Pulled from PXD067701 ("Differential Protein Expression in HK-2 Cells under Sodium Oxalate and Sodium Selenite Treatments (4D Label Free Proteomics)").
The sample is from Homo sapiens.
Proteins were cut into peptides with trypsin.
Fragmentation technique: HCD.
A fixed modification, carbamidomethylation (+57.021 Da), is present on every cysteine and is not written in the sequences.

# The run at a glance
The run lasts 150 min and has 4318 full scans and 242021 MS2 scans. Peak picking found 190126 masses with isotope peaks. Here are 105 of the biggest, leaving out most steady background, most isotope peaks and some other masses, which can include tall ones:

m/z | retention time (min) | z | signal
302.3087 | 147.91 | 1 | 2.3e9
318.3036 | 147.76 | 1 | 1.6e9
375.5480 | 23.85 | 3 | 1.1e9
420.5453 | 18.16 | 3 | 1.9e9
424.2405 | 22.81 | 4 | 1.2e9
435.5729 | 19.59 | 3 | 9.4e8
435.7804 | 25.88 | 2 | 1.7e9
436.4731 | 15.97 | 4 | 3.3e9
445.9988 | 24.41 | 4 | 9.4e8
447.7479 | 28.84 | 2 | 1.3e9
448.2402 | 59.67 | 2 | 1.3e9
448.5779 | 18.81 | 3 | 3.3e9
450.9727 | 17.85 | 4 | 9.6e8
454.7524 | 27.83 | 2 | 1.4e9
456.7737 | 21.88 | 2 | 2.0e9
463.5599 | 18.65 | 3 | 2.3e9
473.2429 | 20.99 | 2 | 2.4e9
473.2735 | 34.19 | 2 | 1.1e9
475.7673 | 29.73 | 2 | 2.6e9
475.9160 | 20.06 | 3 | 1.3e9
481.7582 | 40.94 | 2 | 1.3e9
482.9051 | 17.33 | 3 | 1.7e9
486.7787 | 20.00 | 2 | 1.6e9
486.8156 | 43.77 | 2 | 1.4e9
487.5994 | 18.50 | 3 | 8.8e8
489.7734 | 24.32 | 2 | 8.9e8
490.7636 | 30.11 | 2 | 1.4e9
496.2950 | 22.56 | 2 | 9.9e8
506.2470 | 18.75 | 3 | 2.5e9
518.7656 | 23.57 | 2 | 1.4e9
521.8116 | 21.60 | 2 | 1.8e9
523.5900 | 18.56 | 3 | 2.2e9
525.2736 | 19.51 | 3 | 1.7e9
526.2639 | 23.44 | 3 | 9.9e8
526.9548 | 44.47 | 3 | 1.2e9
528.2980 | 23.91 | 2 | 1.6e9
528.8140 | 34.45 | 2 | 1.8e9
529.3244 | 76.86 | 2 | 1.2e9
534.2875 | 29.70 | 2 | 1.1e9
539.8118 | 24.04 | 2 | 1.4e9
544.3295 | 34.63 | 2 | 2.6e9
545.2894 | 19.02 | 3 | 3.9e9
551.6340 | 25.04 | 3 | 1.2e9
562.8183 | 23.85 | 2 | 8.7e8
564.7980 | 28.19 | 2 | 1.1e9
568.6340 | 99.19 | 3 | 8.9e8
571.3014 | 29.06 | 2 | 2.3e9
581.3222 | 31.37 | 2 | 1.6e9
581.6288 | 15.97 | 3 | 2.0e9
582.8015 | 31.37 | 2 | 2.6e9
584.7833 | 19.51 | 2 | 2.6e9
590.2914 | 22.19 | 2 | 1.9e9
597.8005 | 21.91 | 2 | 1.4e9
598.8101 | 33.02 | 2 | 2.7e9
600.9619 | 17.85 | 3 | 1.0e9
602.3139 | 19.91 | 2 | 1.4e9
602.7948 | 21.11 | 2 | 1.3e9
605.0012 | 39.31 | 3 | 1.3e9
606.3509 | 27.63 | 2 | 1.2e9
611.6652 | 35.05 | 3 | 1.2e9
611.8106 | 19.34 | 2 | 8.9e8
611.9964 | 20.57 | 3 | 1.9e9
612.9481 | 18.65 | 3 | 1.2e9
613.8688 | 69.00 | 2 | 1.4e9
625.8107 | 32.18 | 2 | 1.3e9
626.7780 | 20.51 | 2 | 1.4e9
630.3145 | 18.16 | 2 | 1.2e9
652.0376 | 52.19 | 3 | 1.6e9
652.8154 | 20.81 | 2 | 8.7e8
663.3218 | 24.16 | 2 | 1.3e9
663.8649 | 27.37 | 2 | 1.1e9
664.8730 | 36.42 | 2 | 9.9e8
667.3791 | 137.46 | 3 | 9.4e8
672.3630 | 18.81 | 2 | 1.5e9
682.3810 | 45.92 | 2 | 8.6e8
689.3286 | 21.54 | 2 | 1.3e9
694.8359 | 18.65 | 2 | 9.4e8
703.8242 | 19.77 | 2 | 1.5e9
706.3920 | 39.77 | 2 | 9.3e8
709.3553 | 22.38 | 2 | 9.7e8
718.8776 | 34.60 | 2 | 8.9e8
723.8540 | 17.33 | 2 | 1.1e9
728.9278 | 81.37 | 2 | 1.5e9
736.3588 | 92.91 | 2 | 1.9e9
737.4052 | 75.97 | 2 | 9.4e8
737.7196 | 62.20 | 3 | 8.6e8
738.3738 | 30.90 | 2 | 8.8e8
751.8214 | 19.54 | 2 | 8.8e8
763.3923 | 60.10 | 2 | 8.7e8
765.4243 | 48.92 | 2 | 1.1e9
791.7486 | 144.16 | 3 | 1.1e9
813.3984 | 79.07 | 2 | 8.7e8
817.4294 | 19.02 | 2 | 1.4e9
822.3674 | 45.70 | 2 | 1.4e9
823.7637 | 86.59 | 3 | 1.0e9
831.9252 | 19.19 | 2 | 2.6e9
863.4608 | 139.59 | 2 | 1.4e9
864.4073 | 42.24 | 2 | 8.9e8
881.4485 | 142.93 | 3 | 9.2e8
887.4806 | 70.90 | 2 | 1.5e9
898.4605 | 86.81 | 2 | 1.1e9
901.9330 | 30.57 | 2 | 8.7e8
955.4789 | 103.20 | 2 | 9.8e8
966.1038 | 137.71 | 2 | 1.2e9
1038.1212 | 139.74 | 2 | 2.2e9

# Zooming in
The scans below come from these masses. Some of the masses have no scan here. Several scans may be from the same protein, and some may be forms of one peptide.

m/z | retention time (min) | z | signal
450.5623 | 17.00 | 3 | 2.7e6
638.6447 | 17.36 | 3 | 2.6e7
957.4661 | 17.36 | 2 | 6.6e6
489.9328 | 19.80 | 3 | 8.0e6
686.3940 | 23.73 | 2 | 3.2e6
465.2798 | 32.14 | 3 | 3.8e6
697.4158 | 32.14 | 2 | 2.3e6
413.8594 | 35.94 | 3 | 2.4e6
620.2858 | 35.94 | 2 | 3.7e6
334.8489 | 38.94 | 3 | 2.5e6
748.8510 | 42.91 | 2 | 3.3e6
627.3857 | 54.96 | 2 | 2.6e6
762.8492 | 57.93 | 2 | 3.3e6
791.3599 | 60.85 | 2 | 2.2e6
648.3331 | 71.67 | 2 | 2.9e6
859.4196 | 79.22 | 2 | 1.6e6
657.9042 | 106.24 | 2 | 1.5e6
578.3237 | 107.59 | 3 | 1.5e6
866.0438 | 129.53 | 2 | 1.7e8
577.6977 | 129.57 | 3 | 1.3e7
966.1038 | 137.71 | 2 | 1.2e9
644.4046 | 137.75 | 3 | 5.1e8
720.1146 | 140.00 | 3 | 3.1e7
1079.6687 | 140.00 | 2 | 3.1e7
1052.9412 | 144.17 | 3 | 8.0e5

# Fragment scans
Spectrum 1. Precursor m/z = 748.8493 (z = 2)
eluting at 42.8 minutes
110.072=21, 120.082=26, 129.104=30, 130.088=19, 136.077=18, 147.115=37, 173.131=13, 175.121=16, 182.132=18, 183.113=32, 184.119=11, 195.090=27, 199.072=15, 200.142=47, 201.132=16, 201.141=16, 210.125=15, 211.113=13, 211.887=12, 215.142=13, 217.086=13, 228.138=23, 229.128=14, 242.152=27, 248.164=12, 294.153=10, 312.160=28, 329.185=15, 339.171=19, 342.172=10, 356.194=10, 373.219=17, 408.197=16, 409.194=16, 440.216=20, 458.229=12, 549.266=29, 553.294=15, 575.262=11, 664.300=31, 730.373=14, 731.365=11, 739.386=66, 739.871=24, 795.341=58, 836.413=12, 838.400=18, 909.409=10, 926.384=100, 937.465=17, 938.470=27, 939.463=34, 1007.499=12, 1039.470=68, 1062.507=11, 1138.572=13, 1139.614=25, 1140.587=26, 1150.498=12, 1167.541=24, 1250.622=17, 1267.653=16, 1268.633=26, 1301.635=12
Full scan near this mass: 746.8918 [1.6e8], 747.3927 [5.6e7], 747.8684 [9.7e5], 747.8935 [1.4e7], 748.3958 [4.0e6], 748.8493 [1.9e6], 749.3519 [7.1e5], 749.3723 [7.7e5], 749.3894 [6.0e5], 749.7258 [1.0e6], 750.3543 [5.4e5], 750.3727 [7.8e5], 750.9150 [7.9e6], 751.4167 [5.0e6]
Rank 1: ESIQLMMDSETGR [0.99]
Source protein: RNA-binding protein 39 (RBM39, Q14498)
Annotated peaks:
ion	m/z
y1	175.121
b2-H2O	199.072
b2	217.086
b3-H2O	312.160
SIQ internal	329.185
b4-H2O	440.216
b4	458.229
y5	549.266
y10-H2O^2	575.262
y6	664.300
y7	795.341
y8	926.384
y9	1039.470
y10-NH3	1150.498
y10	1167.541

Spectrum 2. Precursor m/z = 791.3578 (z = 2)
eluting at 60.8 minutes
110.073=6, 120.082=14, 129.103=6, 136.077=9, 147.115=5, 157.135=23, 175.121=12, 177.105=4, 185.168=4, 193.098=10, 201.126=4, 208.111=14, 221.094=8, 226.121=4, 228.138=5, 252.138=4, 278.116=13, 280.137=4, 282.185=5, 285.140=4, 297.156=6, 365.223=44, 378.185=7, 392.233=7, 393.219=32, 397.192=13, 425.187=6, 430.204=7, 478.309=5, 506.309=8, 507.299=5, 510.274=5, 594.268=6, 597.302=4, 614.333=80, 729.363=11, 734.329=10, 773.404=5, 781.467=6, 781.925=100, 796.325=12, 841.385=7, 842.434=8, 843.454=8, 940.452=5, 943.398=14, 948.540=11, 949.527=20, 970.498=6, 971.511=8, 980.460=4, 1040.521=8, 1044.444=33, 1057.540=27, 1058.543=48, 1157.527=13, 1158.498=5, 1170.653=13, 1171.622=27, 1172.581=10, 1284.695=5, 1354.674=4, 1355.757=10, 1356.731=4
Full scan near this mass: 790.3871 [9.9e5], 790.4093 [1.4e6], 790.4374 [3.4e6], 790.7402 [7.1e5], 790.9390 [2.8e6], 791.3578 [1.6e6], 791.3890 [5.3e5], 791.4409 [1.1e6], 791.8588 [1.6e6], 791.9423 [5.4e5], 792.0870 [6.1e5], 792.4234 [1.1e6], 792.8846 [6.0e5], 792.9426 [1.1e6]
Rank 1: GYGFITFSDSECAK [0.99]
Source protein: RNA-binding protein 39 (RBM39, Q14498)
Annotated peaks:
ion	m/z
imm F	120.082
y1-H2O	129.103
imm Y	136.077
y1	147.115
a2	193.098
y2-NH3	201.126
b2	221.094
b3	278.116
y3	378.185
a4	397.192
b4	425.187
y5	594.268
y7	796.325
y8	943.398
y9	1044.444
y10	1157.527

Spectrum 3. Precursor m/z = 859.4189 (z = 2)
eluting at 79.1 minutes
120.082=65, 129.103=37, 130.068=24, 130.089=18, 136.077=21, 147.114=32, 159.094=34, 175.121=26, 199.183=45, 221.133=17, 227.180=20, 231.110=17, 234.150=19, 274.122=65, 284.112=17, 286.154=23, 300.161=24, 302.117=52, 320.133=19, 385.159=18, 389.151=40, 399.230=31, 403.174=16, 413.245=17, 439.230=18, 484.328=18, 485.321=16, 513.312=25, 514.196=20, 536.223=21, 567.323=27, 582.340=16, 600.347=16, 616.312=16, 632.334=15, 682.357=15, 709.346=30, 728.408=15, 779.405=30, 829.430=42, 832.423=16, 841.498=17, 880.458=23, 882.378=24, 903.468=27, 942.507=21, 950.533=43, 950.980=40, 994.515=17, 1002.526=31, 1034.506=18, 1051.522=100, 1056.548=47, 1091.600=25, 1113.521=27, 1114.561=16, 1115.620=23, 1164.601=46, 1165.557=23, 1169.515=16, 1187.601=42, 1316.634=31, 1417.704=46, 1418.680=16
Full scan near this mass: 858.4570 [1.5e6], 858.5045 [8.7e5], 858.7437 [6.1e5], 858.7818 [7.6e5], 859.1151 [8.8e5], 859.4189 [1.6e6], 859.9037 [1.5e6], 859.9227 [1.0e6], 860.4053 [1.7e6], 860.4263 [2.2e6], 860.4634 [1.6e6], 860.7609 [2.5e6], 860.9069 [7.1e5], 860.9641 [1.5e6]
Rank 1: DGFSFIGNTGPYEVSK [0.90]
Source protein: Translin-associated protein X (TSNAX, Q99598)
Annotated peaks:
ion	m/z
imm F	120.082
y1-H2O	129.103
y1-NH3	130.089
imm Y	136.077
y1	147.114
y2	234.150
b3-H2O	302.117
b3	320.133
b4-H2O	389.151
b5-H2O	536.223
y7	779.405
y8	880.458
y9	994.515
y10-NH3	1034.506
y10	1051.522
y11	1164.601

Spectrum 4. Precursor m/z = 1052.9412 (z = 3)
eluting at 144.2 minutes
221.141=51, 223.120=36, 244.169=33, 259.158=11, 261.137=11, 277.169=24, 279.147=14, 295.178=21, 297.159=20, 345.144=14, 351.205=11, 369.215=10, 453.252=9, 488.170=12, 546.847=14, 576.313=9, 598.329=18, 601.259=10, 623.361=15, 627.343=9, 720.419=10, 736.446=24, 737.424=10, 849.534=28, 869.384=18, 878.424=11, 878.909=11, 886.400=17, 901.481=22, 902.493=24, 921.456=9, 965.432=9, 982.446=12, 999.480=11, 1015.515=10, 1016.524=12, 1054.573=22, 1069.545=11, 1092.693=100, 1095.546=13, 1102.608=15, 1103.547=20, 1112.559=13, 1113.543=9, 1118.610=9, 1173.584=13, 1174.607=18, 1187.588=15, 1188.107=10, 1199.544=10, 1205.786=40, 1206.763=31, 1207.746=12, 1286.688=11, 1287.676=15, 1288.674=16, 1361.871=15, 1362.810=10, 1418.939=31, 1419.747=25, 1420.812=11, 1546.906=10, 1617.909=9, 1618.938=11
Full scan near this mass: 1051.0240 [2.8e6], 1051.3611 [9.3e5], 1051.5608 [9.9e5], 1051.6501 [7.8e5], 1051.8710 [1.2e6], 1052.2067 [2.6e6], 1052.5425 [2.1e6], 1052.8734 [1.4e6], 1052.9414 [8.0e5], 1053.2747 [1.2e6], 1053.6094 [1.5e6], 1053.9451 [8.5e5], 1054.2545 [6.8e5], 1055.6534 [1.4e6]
Rank 1: NDEELNK[+43.0058]LLGGVTIAQGGVLPNIQAVLLPK [0.40]
Source protein: Histone H2AX (H2AX, P16104) (or a close relative), if the peptide is right
Annotated peaks:
ion	m/z
y2	244.169
PNIQ internal	453.252
b4	488.170
y10^2	546.847
b5	601.259
PNIQAV internal	623.361
b7-NH3	869.384
b7	886.400
b8-NH3	982.446
b8	999.480
y10	1092.693
b9-NH3	1095.546
b9	1112.559
y11	1205.786
y13	1361.871

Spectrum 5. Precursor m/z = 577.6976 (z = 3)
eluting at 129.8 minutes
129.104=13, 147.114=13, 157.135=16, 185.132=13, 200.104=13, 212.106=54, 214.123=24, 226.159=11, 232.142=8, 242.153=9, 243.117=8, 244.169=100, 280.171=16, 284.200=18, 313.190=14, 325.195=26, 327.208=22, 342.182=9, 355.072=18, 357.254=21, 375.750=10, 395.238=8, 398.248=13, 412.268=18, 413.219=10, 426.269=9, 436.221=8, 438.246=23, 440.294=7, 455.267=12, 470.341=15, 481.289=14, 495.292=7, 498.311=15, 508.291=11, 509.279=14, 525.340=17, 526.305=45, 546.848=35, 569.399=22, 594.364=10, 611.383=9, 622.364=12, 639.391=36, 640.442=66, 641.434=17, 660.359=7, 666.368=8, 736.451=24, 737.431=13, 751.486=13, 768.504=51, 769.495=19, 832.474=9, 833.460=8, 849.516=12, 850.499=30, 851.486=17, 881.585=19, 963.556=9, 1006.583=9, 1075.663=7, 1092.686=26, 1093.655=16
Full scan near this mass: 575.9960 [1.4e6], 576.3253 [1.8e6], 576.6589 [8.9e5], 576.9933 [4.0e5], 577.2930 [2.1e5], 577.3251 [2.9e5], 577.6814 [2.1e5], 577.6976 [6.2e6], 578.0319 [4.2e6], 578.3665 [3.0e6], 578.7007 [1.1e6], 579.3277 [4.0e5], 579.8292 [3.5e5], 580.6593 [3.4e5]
Rank 1: IAQGGVLPNIQAVLLPK [0.99]
Source protein: Histone H2AX (H2AX, P16104) (or a close relative)
Annotated peaks:
ion	m/z
y1-H2O	129.104
y1	147.114
a2	157.135
b2	185.132
AQ internal	200.104
PN internal	212.106
GGV internal	214.123
y2-H2O	226.159
IQ internal	242.153
y2	244.169
AVL internal	284.200
b3	313.190
GGVL internal	327.208
QGGV internal	342.182
y3	357.254
y4	470.341
y9^2	498.311
b6-H2O	508.291
b6-NH3	509.279
b6	526.305
y10^2	546.848
y5	569.399
b7-NH3	622.364
b7	639.391
y6	640.442
b8	736.451
y7-NH3	751.486
y7	768.504
b9-H2O	832.474
b9-NH3	833.460
b9	850.499
y8	881.585
b10	963.556
y10-NH3	1075.663
y10	1092.686

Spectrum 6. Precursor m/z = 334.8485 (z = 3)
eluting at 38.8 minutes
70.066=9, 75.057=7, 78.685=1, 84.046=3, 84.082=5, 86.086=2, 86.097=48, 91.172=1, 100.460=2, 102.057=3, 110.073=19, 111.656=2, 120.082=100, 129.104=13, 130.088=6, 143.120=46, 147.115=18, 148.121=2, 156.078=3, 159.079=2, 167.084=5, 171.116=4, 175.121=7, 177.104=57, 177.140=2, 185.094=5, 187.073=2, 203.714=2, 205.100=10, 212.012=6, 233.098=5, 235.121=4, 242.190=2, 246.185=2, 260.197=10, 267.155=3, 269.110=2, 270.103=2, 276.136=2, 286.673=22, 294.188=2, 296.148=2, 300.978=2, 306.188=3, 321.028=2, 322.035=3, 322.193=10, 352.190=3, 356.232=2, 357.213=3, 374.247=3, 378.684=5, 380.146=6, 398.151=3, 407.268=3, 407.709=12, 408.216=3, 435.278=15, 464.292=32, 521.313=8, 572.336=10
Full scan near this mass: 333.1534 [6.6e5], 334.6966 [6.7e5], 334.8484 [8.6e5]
Rank 1: GIEMHLFR [0.98]
Source protein: Beta-2-syntrophin (SNTB2, Q13425)
Annotated peaks:
ion	m/z
imm E-H2O	84.046
imm L/I	86.097
imm E	102.057
imm H	110.073
imm F	120.082
a2	143.120
b2	171.116
y1	175.121
MH internal	269.110
y4^2	286.673
y2	322.193
y5^2	352.190
y6-H2O^2	407.709
y3	435.278
y4	572.336

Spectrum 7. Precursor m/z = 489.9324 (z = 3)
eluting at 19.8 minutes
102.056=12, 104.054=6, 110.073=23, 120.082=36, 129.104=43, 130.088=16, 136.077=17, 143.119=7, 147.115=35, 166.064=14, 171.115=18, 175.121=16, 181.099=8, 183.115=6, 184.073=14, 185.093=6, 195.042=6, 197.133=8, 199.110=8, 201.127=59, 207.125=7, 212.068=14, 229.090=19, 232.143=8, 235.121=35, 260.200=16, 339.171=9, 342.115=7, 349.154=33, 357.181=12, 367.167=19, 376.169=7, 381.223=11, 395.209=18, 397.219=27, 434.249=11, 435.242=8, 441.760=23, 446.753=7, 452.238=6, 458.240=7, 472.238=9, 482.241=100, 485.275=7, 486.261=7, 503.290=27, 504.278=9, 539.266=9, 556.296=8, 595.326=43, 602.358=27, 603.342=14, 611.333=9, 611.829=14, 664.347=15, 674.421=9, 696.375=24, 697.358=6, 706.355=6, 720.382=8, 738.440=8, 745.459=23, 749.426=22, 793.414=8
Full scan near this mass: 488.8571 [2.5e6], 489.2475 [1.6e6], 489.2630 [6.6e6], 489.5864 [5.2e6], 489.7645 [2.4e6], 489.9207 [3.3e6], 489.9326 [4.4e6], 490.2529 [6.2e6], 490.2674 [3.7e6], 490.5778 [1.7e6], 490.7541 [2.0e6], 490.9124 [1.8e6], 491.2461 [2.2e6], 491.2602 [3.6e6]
Rank 1: DLQLEMTQKPHK [0.55]
Source protein: Branched-chain-amino-acid aminotransferase, mitochondrial (BCAT2, O15382), if the peptide is right
Annotated peaks:
ion	m/z
imm E	102.056
imm M	104.054
imm H	110.073
y1-H2O	129.104
y1-NH3	130.088
y1	147.115
a2	201.127
b3-H2O	339.171
b3	357.181
y3	381.223
y7^2	435.242
y9^2	556.296
y10-H2O^2	611.333
y10-NH3^2	611.829
y6	738.440

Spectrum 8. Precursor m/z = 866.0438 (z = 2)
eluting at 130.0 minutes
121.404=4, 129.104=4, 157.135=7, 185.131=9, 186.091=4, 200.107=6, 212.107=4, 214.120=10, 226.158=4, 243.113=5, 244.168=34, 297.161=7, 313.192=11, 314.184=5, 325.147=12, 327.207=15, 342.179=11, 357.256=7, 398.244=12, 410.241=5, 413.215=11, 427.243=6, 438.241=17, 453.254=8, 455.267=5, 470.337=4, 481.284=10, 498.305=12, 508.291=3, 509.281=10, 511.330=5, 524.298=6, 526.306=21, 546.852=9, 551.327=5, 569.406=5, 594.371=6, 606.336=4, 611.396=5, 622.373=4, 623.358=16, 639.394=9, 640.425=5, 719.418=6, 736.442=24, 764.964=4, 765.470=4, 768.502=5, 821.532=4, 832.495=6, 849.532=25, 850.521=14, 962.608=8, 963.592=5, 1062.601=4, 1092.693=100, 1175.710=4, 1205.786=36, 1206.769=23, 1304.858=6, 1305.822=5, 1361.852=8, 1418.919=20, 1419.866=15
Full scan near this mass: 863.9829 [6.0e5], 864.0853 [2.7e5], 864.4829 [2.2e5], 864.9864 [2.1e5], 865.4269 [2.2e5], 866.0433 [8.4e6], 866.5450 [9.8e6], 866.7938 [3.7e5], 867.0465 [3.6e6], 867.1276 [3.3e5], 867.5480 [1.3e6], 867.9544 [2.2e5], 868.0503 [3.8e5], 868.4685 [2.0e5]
Same neutral mass as scan 5, in a different charge state and at about the same time. Recurring here: scan 5's b8, y2, y3, y4, y5, y7, y10 and y10^2.
Rank 1: IAQGGVLPNIQAVLLPK [0.99]
Source protein: Histone H2AX (H2AX, P16104) (or a close relative)
Annotated peaks:
ion	m/z
y1-H2O	129.104
a2	157.135
b2	185.131
QG internal	186.091
AQ internal	200.107
PN internal	212.107
GGV internal	214.120
y2-H2O	226.158
QGG internal	243.113
y2	244.168
b3	313.192
GGVL internal	327.207
y3	357.256
b5	427.243
PNIQ internal	453.254
y4	470.337
b6-H2O	508.291
b6-NH3	509.281
b6	526.306
y10^2	546.852
y5	569.406
a7	611.396
b7-NH3	622.373
PNIQAV internal	623.358
b7	639.394
b8-NH3	719.418
b8	736.442
y15-NH3^2	765.470
y7	768.502
b9-H2O	832.495
b10	963.592
y10	1092.693
y11	1205.786
y12	1304.858
y13	1361.852
y14	1418.919

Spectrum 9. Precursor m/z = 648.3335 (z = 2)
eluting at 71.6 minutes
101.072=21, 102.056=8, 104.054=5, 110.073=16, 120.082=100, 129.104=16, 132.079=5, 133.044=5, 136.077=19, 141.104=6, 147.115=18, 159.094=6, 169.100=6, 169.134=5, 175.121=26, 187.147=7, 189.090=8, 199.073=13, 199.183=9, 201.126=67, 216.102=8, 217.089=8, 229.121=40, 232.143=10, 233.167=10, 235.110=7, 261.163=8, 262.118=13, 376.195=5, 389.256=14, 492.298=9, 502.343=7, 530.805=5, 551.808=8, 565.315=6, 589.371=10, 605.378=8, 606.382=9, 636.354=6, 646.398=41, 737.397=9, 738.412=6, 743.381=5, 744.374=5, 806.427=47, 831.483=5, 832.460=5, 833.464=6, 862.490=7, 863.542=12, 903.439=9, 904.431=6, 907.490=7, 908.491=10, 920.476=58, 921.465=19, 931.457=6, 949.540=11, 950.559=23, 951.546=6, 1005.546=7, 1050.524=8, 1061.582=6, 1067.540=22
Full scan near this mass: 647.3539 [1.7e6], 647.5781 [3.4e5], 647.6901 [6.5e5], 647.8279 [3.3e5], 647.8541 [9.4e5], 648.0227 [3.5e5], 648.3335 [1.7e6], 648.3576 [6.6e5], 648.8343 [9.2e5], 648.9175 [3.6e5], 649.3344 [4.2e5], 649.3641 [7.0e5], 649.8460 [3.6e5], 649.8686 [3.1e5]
Rank 1: DLFNCGSLTIR [0.99]
Source protein: 2-oxoisovalerate dehydrogenase subunit beta, mitochondrial (BCKDHB, P21953)
Annotated peaks:
ion	m/z
imm F	120.082
imm C(cam)	133.044
y1	175.121
a2	201.126
b2	229.121
LF-CO internal	233.167
LF internal	261.163
b3	376.195
y3	389.256
y4	502.343
y5	589.371
y6	646.398
y7	806.427
y8-NH3	903.439
y8	920.476
y9-NH3	1050.524
y9	1067.540

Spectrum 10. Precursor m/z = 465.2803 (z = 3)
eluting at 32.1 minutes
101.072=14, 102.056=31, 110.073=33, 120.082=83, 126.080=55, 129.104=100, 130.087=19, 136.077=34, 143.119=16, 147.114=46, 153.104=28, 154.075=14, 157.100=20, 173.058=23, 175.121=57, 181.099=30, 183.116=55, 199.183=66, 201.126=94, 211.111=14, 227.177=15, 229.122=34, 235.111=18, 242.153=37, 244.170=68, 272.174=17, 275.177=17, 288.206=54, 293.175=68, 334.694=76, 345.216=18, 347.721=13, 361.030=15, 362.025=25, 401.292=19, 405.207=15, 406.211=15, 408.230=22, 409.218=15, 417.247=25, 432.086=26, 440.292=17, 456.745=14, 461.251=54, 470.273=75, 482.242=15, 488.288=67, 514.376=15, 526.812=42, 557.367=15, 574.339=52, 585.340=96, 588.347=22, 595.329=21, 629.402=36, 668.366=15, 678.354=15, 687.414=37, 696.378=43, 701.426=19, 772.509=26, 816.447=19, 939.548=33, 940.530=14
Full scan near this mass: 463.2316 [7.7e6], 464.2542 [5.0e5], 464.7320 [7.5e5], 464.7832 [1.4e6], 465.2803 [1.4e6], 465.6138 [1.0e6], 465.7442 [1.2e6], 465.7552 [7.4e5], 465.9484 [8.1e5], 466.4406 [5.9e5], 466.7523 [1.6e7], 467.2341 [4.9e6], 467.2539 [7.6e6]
Rank 1: EVIIGSTHVLTPK [0.99]
Source protein: Syntaxin-binding protein 3 (STXBP3, O00186)
Annotated peaks:
ion	m/z
a1	102.056
imm H	110.073
y1-H2O	129.104
y1-NH3	130.087
y1	147.114
a2	201.126
b2-H2O	211.111
b2	229.122
y2	244.170
y3	345.216
y6^2	347.721
y4-H2O	440.292
y9^2	470.273
y10^2	526.812
y5	557.367
y11-H2O^2	574.339
y9	939.548

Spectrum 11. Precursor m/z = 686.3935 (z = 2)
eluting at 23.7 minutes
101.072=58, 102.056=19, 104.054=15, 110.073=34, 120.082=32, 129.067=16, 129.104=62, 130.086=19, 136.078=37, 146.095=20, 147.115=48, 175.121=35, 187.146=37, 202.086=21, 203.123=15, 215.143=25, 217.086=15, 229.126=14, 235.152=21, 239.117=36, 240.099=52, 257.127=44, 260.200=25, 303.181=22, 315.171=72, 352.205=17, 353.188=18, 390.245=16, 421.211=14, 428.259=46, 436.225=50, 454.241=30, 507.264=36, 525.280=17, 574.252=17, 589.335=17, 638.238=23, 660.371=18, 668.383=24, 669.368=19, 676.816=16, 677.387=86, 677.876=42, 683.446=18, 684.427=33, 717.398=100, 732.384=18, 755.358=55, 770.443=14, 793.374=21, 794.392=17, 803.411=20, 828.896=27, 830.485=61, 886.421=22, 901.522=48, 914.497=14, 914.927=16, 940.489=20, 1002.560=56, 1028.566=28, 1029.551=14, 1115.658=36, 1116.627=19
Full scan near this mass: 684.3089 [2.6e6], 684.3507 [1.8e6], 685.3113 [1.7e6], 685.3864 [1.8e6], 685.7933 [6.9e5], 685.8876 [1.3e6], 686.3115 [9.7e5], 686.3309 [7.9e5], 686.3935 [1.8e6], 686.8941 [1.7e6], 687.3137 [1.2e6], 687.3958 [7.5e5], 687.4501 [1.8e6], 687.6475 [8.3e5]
Rank 1: QQLTALGAAQATAK [0.99]
Source protein: Prefoldin subunit 5 (PFDN5, Q99471)
Annotated peaks:
ion	m/z
a1	101.072
y1-H2O	129.104
y1-NH3	130.086
y1	147.115
b2-H2O	239.117
b2-NH3	240.099
b2	257.127
b3-H2O	352.205
b3-NH3	353.188
y4	390.245
b4-NH3	454.241
b5-NH3	525.280
y6	589.335
y7	660.371
precursor-H2O^2	677.387
precursor-NH3^2	677.876
y8	717.398
y9	830.485
y10	901.522
y11	1002.560
y12	1115.658

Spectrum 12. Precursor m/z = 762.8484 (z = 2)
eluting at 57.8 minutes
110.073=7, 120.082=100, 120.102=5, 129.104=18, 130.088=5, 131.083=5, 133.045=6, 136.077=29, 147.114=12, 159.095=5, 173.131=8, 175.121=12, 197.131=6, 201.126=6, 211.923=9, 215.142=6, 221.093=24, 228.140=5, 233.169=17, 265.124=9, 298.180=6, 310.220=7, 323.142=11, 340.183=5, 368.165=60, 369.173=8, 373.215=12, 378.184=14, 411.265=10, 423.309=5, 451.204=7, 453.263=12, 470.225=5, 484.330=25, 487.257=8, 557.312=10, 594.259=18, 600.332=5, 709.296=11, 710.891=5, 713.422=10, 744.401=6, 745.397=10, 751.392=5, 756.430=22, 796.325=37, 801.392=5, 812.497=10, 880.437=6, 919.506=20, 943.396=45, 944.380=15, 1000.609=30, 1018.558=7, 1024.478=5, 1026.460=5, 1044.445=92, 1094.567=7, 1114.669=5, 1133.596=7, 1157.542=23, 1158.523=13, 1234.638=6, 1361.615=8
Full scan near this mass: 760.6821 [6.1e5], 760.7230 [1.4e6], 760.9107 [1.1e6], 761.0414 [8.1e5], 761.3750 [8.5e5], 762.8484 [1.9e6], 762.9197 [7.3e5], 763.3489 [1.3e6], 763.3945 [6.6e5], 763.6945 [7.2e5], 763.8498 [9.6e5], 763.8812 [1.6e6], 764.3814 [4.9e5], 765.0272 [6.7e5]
Against scan 2, the neutral mass is about 57.02 Da lighter. Recurring here: scan 2's y1, y3, y5, y7, y8, y9 and y10. Shifted by that mass: that scan's b3 to 221.093 (b2 here), b4 to 368.165 (b3 here).
Rank 1: YGFITFSDSECAK [0.99]
Source protein: RNA-binding protein 39 (RBM39, Q14498)
Annotated peaks:
ion	m/z
imm F	120.082
y1-H2O	129.104
y1-NH3	130.088
imm C(cam)	133.045
imm Y	136.077
y1	147.114
IT-H2O internal	197.131
y2-NH3	201.126
IT internal	215.142
b2	221.093
b3	368.165
y3	378.184
y5	594.259
y6	709.296
y7	796.325
y8	943.396
y9	1044.445
y10	1157.542
y12	1361.615

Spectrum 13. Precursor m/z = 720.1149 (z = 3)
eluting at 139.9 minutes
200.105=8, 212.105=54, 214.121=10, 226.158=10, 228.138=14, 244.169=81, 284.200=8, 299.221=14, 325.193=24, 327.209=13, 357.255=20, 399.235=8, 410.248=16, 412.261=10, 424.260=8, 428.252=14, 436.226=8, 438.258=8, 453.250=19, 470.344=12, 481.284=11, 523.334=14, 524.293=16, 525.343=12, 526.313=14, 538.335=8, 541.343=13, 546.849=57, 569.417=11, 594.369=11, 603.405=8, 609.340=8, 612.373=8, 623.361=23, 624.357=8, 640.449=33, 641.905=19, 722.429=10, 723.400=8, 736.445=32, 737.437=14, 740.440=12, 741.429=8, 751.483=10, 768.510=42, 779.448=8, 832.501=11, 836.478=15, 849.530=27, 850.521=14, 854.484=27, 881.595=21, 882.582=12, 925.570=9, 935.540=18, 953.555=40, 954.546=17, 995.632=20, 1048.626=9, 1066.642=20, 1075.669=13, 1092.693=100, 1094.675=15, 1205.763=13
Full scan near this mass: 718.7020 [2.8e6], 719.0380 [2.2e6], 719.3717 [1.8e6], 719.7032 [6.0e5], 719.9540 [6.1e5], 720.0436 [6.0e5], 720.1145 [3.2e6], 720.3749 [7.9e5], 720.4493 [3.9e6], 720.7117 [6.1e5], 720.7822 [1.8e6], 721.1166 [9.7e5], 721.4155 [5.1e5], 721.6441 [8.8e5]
Compared with scan 8, the neutral mass is about 427.25 Da heavier. Shared peaks include that scan's y2, y3, y4, y5, y7, y10 and y10^2. Shifted by that mass: that scan's b2 to 612.373 (b7 here), b3 to 740.440 (b8 here), b5 to 854.484 (b10 here), b6 to 953.555 (b11 here), b7 to 1066.642 (b12 here).
Rank 1: LGGVTIAQGGVLPNIQAVLLPK [0.99]
Source protein: Histone H2AX (H2AX, P16104) (or a close relative)
Annotated peaks:
ion	m/z
AQ internal	200.105
PN internal	212.105
GGV internal	214.121
y2-H2O	226.158
b3	228.138
y2	244.169
AVL internal	284.200
LPN internal	325.193
b4	327.209
y3	357.255
b5-H2O	410.248
IQAV internal	412.261
VLPN internal	424.260
b5	428.252
PNIQ internal	453.250
y4	470.344
b6-H2O	523.334
PNIQA internal	524.293
y10-NH3^2	538.335
b6	541.343
y10^2	546.849
y5	569.417
b7-H2O	594.369
b7	612.373
PNIQAV internal	623.361
y6	640.449
b8-H2O	722.429
b8	740.440
y7-NH3	751.483
y7	768.510
b9-H2O	779.448
b10-H2O	836.478
b10	854.484
y8	881.595
b11-H2O	935.540
b11	953.555
y9	995.632
b12-H2O	1048.626
b12	1066.642
y10-NH3	1075.669
y10	1092.693

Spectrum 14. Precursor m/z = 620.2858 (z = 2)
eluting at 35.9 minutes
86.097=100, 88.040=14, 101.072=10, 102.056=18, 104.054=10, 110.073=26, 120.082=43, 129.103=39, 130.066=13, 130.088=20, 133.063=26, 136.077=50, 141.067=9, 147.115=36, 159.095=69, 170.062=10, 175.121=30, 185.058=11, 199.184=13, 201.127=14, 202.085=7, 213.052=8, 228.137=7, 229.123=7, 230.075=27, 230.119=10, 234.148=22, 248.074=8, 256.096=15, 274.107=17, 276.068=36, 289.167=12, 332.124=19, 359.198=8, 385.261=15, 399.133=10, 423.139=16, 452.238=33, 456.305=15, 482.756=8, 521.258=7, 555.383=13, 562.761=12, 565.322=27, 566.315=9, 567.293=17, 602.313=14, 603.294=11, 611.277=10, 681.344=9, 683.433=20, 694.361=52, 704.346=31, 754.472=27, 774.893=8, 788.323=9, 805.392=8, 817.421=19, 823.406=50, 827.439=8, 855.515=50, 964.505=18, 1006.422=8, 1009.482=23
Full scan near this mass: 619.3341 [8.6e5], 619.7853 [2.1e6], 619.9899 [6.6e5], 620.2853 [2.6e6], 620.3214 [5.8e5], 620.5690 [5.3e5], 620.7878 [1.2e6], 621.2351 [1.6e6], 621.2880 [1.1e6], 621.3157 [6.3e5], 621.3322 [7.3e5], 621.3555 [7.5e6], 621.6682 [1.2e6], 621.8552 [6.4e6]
Rank 1: DCFLHDFASK [0.99]
Source protein: Syntaxin-binding protein 3 (STXBP3, O00186)
Annotated peaks:
ion	m/z
imm L/I	86.097
a1	88.040
imm H	110.073
imm F	120.082
y1-H2O	129.103
y1-NH3	130.088
y1	147.115
y2	234.148
a2	248.074
b2	276.068
b3	423.139
y8^2	482.756
y9^2	562.761
y5	567.293
precursor-H2O^2	611.277
y6	704.346
b6	788.323
y7	817.421
y8	964.505
b8	1006.422

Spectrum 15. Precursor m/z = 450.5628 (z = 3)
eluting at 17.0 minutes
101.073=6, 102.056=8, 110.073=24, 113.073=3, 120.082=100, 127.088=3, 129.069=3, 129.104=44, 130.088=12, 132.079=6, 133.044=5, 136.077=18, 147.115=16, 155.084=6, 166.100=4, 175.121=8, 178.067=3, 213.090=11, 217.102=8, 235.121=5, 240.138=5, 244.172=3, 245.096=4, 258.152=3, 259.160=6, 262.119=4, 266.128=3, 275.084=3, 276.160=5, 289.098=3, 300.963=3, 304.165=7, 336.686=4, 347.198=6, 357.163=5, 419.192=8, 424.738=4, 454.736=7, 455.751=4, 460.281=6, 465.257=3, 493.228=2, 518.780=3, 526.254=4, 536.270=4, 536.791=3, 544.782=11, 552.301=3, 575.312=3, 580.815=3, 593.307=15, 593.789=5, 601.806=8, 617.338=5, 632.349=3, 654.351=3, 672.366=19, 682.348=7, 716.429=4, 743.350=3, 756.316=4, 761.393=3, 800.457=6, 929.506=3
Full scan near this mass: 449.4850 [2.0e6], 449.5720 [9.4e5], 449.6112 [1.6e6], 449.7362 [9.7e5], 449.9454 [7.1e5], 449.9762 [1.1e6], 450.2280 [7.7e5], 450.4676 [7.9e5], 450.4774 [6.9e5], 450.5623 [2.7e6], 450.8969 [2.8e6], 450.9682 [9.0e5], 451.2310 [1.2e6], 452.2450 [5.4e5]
Rank 1: FNCQKPDIAEK [0.99]
Source protein: Actin filament-associated protein 1-like 2 (AFAP1L2, Q8N4X5)
Annotated peaks:
ion	m/z
imm Q	101.073
imm E	102.056
imm F	120.082
y1-H2O	129.104
y1-NH3	130.088
imm C(cam)	133.044
y1	147.115
PD internal	213.090
b2-NH3	245.096
y2-H2O	258.152
b2	262.119
NC internal	275.084
y2	276.160
CQ internal	289.098
y6^2	336.686
y3	347.198
y4	460.281
PDIAE internal	526.254
y9-NH3^2	536.270
y9^2	544.782
y5	575.312
y10^2	601.806
y6-H2O	654.351
y6	672.366
y7	800.457

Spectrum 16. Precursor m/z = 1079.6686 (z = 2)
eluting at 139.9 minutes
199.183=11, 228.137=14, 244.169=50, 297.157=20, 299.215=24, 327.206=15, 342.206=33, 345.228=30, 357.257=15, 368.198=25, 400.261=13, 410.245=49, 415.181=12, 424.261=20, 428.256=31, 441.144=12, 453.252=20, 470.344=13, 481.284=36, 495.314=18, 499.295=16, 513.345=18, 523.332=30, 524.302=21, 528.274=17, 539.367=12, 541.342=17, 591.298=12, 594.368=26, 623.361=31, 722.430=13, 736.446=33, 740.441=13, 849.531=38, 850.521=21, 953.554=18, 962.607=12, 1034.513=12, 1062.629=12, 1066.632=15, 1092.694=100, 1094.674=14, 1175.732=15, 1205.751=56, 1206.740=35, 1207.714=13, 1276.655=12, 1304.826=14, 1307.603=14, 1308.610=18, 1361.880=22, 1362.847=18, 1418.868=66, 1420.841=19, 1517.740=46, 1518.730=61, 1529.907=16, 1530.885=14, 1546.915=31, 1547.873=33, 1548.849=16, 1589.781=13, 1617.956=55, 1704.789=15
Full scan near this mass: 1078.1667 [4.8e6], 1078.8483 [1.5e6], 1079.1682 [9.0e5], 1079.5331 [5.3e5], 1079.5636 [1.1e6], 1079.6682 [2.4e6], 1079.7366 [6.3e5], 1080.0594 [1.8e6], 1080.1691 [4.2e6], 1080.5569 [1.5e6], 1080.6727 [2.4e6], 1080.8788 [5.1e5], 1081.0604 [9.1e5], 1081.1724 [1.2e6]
The same neutral mass as scan 13, in a different charge state and at about the same time. The peaks in common include scan 13's b6, b8, b11, b12, y2, y3, y4 and y10.
Rank 1: LGGVTIAQGGVLPNIQAVLLPK [0.99]
Source protein: Histone H2AX (H2AX, P16104) (or a close relative)
Annotated peaks:
ion	m/z
b3	228.137
y2	244.169
b4	327.206
y3	357.257
a5	400.261
b5-H2O	410.245
VLPN internal	424.261
b5	428.256
PNIQ internal	453.252
y4	470.344
a6	513.345
b6-H2O	523.332
b6	541.342
b7-H2O	594.368
PNIQAV internal	623.361
b8-H2O	722.430
b8	740.441
b11	953.554
b12	1066.632
y10	1092.694
y11	1205.751
y12	1304.826
y13	1361.880
y14	1418.868
y15-NH3	1529.907
y16	1617.956

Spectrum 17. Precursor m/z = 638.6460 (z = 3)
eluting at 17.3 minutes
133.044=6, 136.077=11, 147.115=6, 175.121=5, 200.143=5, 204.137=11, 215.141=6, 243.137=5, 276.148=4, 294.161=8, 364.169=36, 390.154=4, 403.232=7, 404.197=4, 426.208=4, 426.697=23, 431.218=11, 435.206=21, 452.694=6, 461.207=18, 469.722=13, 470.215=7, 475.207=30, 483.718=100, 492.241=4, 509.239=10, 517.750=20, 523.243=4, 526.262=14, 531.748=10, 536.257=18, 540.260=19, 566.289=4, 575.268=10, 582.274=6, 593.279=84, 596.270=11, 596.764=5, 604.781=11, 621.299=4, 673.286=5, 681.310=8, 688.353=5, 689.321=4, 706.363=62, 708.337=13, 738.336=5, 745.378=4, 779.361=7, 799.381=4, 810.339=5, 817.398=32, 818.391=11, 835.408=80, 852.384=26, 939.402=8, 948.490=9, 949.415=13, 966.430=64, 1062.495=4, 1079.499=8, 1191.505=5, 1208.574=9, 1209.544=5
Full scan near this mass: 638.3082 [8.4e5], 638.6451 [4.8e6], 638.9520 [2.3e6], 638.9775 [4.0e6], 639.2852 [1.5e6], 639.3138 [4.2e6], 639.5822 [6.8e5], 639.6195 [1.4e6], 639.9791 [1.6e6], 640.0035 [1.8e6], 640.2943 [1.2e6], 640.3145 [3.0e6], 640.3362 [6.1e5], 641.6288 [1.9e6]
Rank 1: GVHHYSGNNIELGTACGK [0.99]
Source protein: Large ribosomal subunit protein eL30 (RPL30, P62888)
Annotated peaks:
ion	m/z
imm C(cam)	133.044
imm Y	136.077
y1	147.115
y2	204.137
IE-CO internal	215.141
IE internal	243.137
b3-H2O	276.148
b3	294.161
y3	364.169
b8^2	426.697
b4	431.218
y4	435.206
b9-NH3^2	475.207
b9^2	483.718
b10-NH3^2	531.748
y5	536.257
b10^2	540.260
y6-H2O	575.268
y6	593.279
b11-NH3^2	596.270
b11^2	604.781
b6	681.310
y7-H2O	688.353
y7	706.363
b7	738.336
y8-H2O	817.398
y8-NH3	818.391
y8	835.408
b8	852.384
y9	948.490
b9-NH3	949.415
b9	966.430
b10-NH3	1062.495
b10	1079.499
b11	1208.574

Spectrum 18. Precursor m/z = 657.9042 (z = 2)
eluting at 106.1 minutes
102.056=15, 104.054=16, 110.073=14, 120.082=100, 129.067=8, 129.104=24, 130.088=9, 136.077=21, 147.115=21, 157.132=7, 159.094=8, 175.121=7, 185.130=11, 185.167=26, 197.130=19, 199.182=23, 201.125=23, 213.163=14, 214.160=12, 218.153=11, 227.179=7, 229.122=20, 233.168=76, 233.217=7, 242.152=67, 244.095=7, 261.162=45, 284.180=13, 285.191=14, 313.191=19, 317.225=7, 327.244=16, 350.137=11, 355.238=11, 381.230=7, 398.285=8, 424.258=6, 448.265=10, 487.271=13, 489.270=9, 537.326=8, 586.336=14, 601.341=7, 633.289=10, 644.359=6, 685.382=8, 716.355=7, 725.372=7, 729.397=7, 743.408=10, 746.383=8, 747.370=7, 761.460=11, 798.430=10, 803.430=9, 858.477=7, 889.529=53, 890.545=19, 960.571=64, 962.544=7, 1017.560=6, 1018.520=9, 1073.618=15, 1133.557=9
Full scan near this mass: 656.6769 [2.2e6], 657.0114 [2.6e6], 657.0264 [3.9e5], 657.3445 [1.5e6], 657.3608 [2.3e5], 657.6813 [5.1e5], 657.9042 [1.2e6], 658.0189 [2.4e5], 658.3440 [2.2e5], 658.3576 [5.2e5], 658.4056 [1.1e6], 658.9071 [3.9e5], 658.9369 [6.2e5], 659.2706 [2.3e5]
Rank 1: AGLIAGASLLMVAK [0.99]
Source protein: Transmembrane protein 14C (TMEM14C, Q9P0S9)
Annotated peaks:
ion	m/z
imm M	104.054
b2	129.067
y1-H2O	129.104
y1-NH3	130.088
y1	147.115
y2-NH3	201.125
a3	214.160
y2	218.153
b3	242.152
IAGA internal	313.191
y3	317.225
a4	327.244
b4	355.238
y7^2	381.230
y4	448.265
y11^2	537.326
y7	761.460
y9	889.529
y10	960.571

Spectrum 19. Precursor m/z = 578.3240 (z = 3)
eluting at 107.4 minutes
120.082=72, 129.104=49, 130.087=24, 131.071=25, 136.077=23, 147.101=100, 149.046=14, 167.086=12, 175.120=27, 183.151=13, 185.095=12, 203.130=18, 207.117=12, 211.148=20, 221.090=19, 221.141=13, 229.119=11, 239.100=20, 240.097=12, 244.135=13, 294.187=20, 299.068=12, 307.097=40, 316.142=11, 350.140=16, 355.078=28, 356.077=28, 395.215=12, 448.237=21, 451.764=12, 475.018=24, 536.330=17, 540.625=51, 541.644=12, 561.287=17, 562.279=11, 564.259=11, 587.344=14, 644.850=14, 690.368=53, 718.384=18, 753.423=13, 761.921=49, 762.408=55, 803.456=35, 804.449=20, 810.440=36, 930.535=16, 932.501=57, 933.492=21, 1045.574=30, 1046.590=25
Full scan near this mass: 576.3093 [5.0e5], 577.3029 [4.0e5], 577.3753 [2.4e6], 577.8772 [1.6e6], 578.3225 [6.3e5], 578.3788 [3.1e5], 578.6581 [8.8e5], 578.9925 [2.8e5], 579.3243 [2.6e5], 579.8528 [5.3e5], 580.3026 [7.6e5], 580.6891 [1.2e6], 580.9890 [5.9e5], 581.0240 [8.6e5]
Rank 1: LPSFDKLELLECIR [0.99]
Source protein: Branched-chain-amino-acid aminotransferase, mitochondrial (BCAT2, O15382)
Annotated peaks:
ion	m/z
imm F	120.082
y1	175.120
a2	183.151
b2	211.148
SFD internal	350.140
y3	448.237
y13^3	540.625
y9^2	587.344
y10^2	644.850
y5	690.368
y11^2	718.384
y12^2	761.921
y6	803.456
y13^2	810.440
y7	932.501
y8	1045.574

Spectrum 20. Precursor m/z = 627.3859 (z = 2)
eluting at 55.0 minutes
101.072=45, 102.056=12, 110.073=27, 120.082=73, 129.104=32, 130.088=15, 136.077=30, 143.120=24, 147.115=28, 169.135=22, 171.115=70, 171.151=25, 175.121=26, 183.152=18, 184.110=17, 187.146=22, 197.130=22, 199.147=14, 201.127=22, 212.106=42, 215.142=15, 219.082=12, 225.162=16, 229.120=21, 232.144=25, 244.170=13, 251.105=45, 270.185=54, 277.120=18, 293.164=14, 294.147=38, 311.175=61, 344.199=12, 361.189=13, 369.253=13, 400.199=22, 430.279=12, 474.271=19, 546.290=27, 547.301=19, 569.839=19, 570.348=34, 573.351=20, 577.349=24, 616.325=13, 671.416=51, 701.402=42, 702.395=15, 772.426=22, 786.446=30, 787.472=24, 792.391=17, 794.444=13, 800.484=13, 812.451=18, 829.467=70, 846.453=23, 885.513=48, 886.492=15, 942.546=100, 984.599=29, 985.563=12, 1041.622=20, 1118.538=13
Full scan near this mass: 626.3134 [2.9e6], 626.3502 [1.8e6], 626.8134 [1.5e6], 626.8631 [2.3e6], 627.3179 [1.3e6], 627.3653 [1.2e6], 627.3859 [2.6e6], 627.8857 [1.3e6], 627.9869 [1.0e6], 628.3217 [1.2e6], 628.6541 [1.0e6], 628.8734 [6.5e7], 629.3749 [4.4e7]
Rank 1: VAVVVDPIQSVK [0.99]
Source protein: 26S proteasome non-ATPase regulatory subunit 14 (PSMD14, O00487)
Annotated peaks:
ion	m/z
imm Q	101.072
y1-H2O	129.104
y1-NH3	130.088
a2	143.120
y1	147.115
b2	171.115
b3	270.185
b4	369.253
y6	671.416
y7	786.446
y8	885.513

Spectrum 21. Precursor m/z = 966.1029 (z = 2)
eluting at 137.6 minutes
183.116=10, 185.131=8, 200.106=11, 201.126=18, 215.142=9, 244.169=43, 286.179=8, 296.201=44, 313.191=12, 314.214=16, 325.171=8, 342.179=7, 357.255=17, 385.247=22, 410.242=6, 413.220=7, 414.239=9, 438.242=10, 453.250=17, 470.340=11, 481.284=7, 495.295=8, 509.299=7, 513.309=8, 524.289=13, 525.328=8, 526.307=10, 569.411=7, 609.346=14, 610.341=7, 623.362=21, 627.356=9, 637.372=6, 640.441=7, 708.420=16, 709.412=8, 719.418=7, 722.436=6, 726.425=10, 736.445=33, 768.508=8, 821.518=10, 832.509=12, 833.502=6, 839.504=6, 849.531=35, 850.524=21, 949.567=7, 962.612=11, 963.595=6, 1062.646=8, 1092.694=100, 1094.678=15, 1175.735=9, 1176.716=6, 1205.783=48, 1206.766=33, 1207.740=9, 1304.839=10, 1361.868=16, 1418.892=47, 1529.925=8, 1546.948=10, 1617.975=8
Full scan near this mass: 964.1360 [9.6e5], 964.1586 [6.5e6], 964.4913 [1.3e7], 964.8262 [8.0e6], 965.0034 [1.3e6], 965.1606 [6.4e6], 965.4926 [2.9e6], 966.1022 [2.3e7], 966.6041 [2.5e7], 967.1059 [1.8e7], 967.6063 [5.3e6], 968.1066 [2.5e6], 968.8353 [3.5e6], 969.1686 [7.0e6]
Against scan 8, this peptide measures about 200.12 Da heavier. Recurring here: scan 8's y4, y5, y7, y10, y11, y12, y13 and y14. Moved by the same mass: scan 8's b2 to 385.247 (b4 here), b3 to 513.309 (b5 here), b5 to 627.356 (b7 here), b6 to 726.425 (b8 here), b7 to 839.504 (b9 here).
Rank 1: VTIAQGGVLPNIQAVLLPK [0.99]
Source protein: Histone H2AX (H2AX, P16104) (or a close relative)
Annotated peaks:
ion	m/z
b2-H2O	183.116
IA internal	185.131
AQ internal	200.106
b2	201.126
TI internal	215.142
y2	244.169
TIA internal	286.179
b3-H2O	296.201
IAQ internal	313.191
b3	314.214
QGGV internal	342.179
y3	357.255
b4	385.247
TIAQ internal	414.239
PNIQ internal	453.250
y4	470.340
b5-H2O	495.295
b5	513.309
PNIQA internal	524.289
y5	569.411
b7-H2O	609.346
PNIQAV internal	623.362
b7	627.356
y6	640.441
b8-H2O	708.420
b8	726.425
y7	768.508
b9	839.504
y10	1092.694
y11	1205.783
y12	1304.839
y13	1361.868
y14	1418.892
y15-NH3	1529.925
y15	1546.948
y16	1617.975

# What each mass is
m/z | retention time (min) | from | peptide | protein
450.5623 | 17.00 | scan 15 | FNCQKPDIAEK | AFAP1L2
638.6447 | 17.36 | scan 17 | GVHHYSGNNIELGTACGK | RPL30
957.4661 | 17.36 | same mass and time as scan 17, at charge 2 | GVHHYSGNNIELGTACGK | RPL30
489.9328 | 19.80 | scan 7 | DLQLEMTQKPHK (uncertain) | BCAT2, if the peptide is right
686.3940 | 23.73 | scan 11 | QQLTALGAAQATAK | PFDN5
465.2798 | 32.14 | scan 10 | EVIIGSTHVLTPK | STXBP3
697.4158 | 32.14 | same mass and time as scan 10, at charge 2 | EVIIGSTHVLTPK | STXBP3
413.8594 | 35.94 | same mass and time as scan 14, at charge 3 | DCFLHDFASK | STXBP3
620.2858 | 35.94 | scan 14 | DCFLHDFASK | STXBP3
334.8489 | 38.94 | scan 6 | GIEMHLFR | SNTB2
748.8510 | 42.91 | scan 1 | ESIQLMMDSETGR | RBM39
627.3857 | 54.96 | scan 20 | VAVVVDPIQSVK | PSMD14
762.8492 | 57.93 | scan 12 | YGFITFSDSECAK | RBM39
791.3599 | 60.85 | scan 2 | GYGFITFSDSECAK | RBM39
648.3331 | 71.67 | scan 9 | DLFNCGSLTIR | BCKDHB
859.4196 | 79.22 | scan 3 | DGFSFIGNTGPYEVSK | TSNAX
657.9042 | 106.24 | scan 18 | AGLIAGASLLMVAK | TMEM14C
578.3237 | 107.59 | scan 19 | LPSFDKLELLECIR | BCAT2
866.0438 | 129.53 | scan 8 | IAQGGVLPNIQAVLLPK | H2AX (or a close relative)
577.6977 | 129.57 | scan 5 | IAQGGVLPNIQAVLLPK | H2AX (or a close relative)
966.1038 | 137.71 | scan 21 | VTIAQGGVLPNIQAVLLPK | H2AX (or a close relative)
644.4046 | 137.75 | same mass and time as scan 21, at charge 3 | VTIAQGGVLPNIQAVLLPK | H2AX (or a close relative)
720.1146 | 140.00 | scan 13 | LGGVTIAQGGVLPNIQAVLLPK | H2AX (or a close relative)
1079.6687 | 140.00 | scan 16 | LGGVTIAQGGVLPNIQAVLLPK | H2AX (or a close relative)
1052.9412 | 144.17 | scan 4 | NDEELNK[+43.0058]LLGGVTIAQGGVLPNIQAVLLPK (only a guess) | H2AX (or a close relative), if the peptide is right

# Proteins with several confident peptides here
- Scans 1, 2 and 12: 3 peptides of RNA-binding protein 39 (RBM39, Q14498). These scans cover residues 277-289 and 292-305 of its 530 residues.
- Scans 5, 8, 13, 16 and 21: 3 peptides of Histone H2AX (H2AX, P16104). These scans cover residues 98-119 of its 143 residues. Each could also come from a close relative. Scan 4 may belong here too.
- Scans 10 and 14: 2 peptides of Syntaxin-binding protein 3 (STXBP3, O00186). These scans cover residues 89-98 and 558-570 of its 592 residues.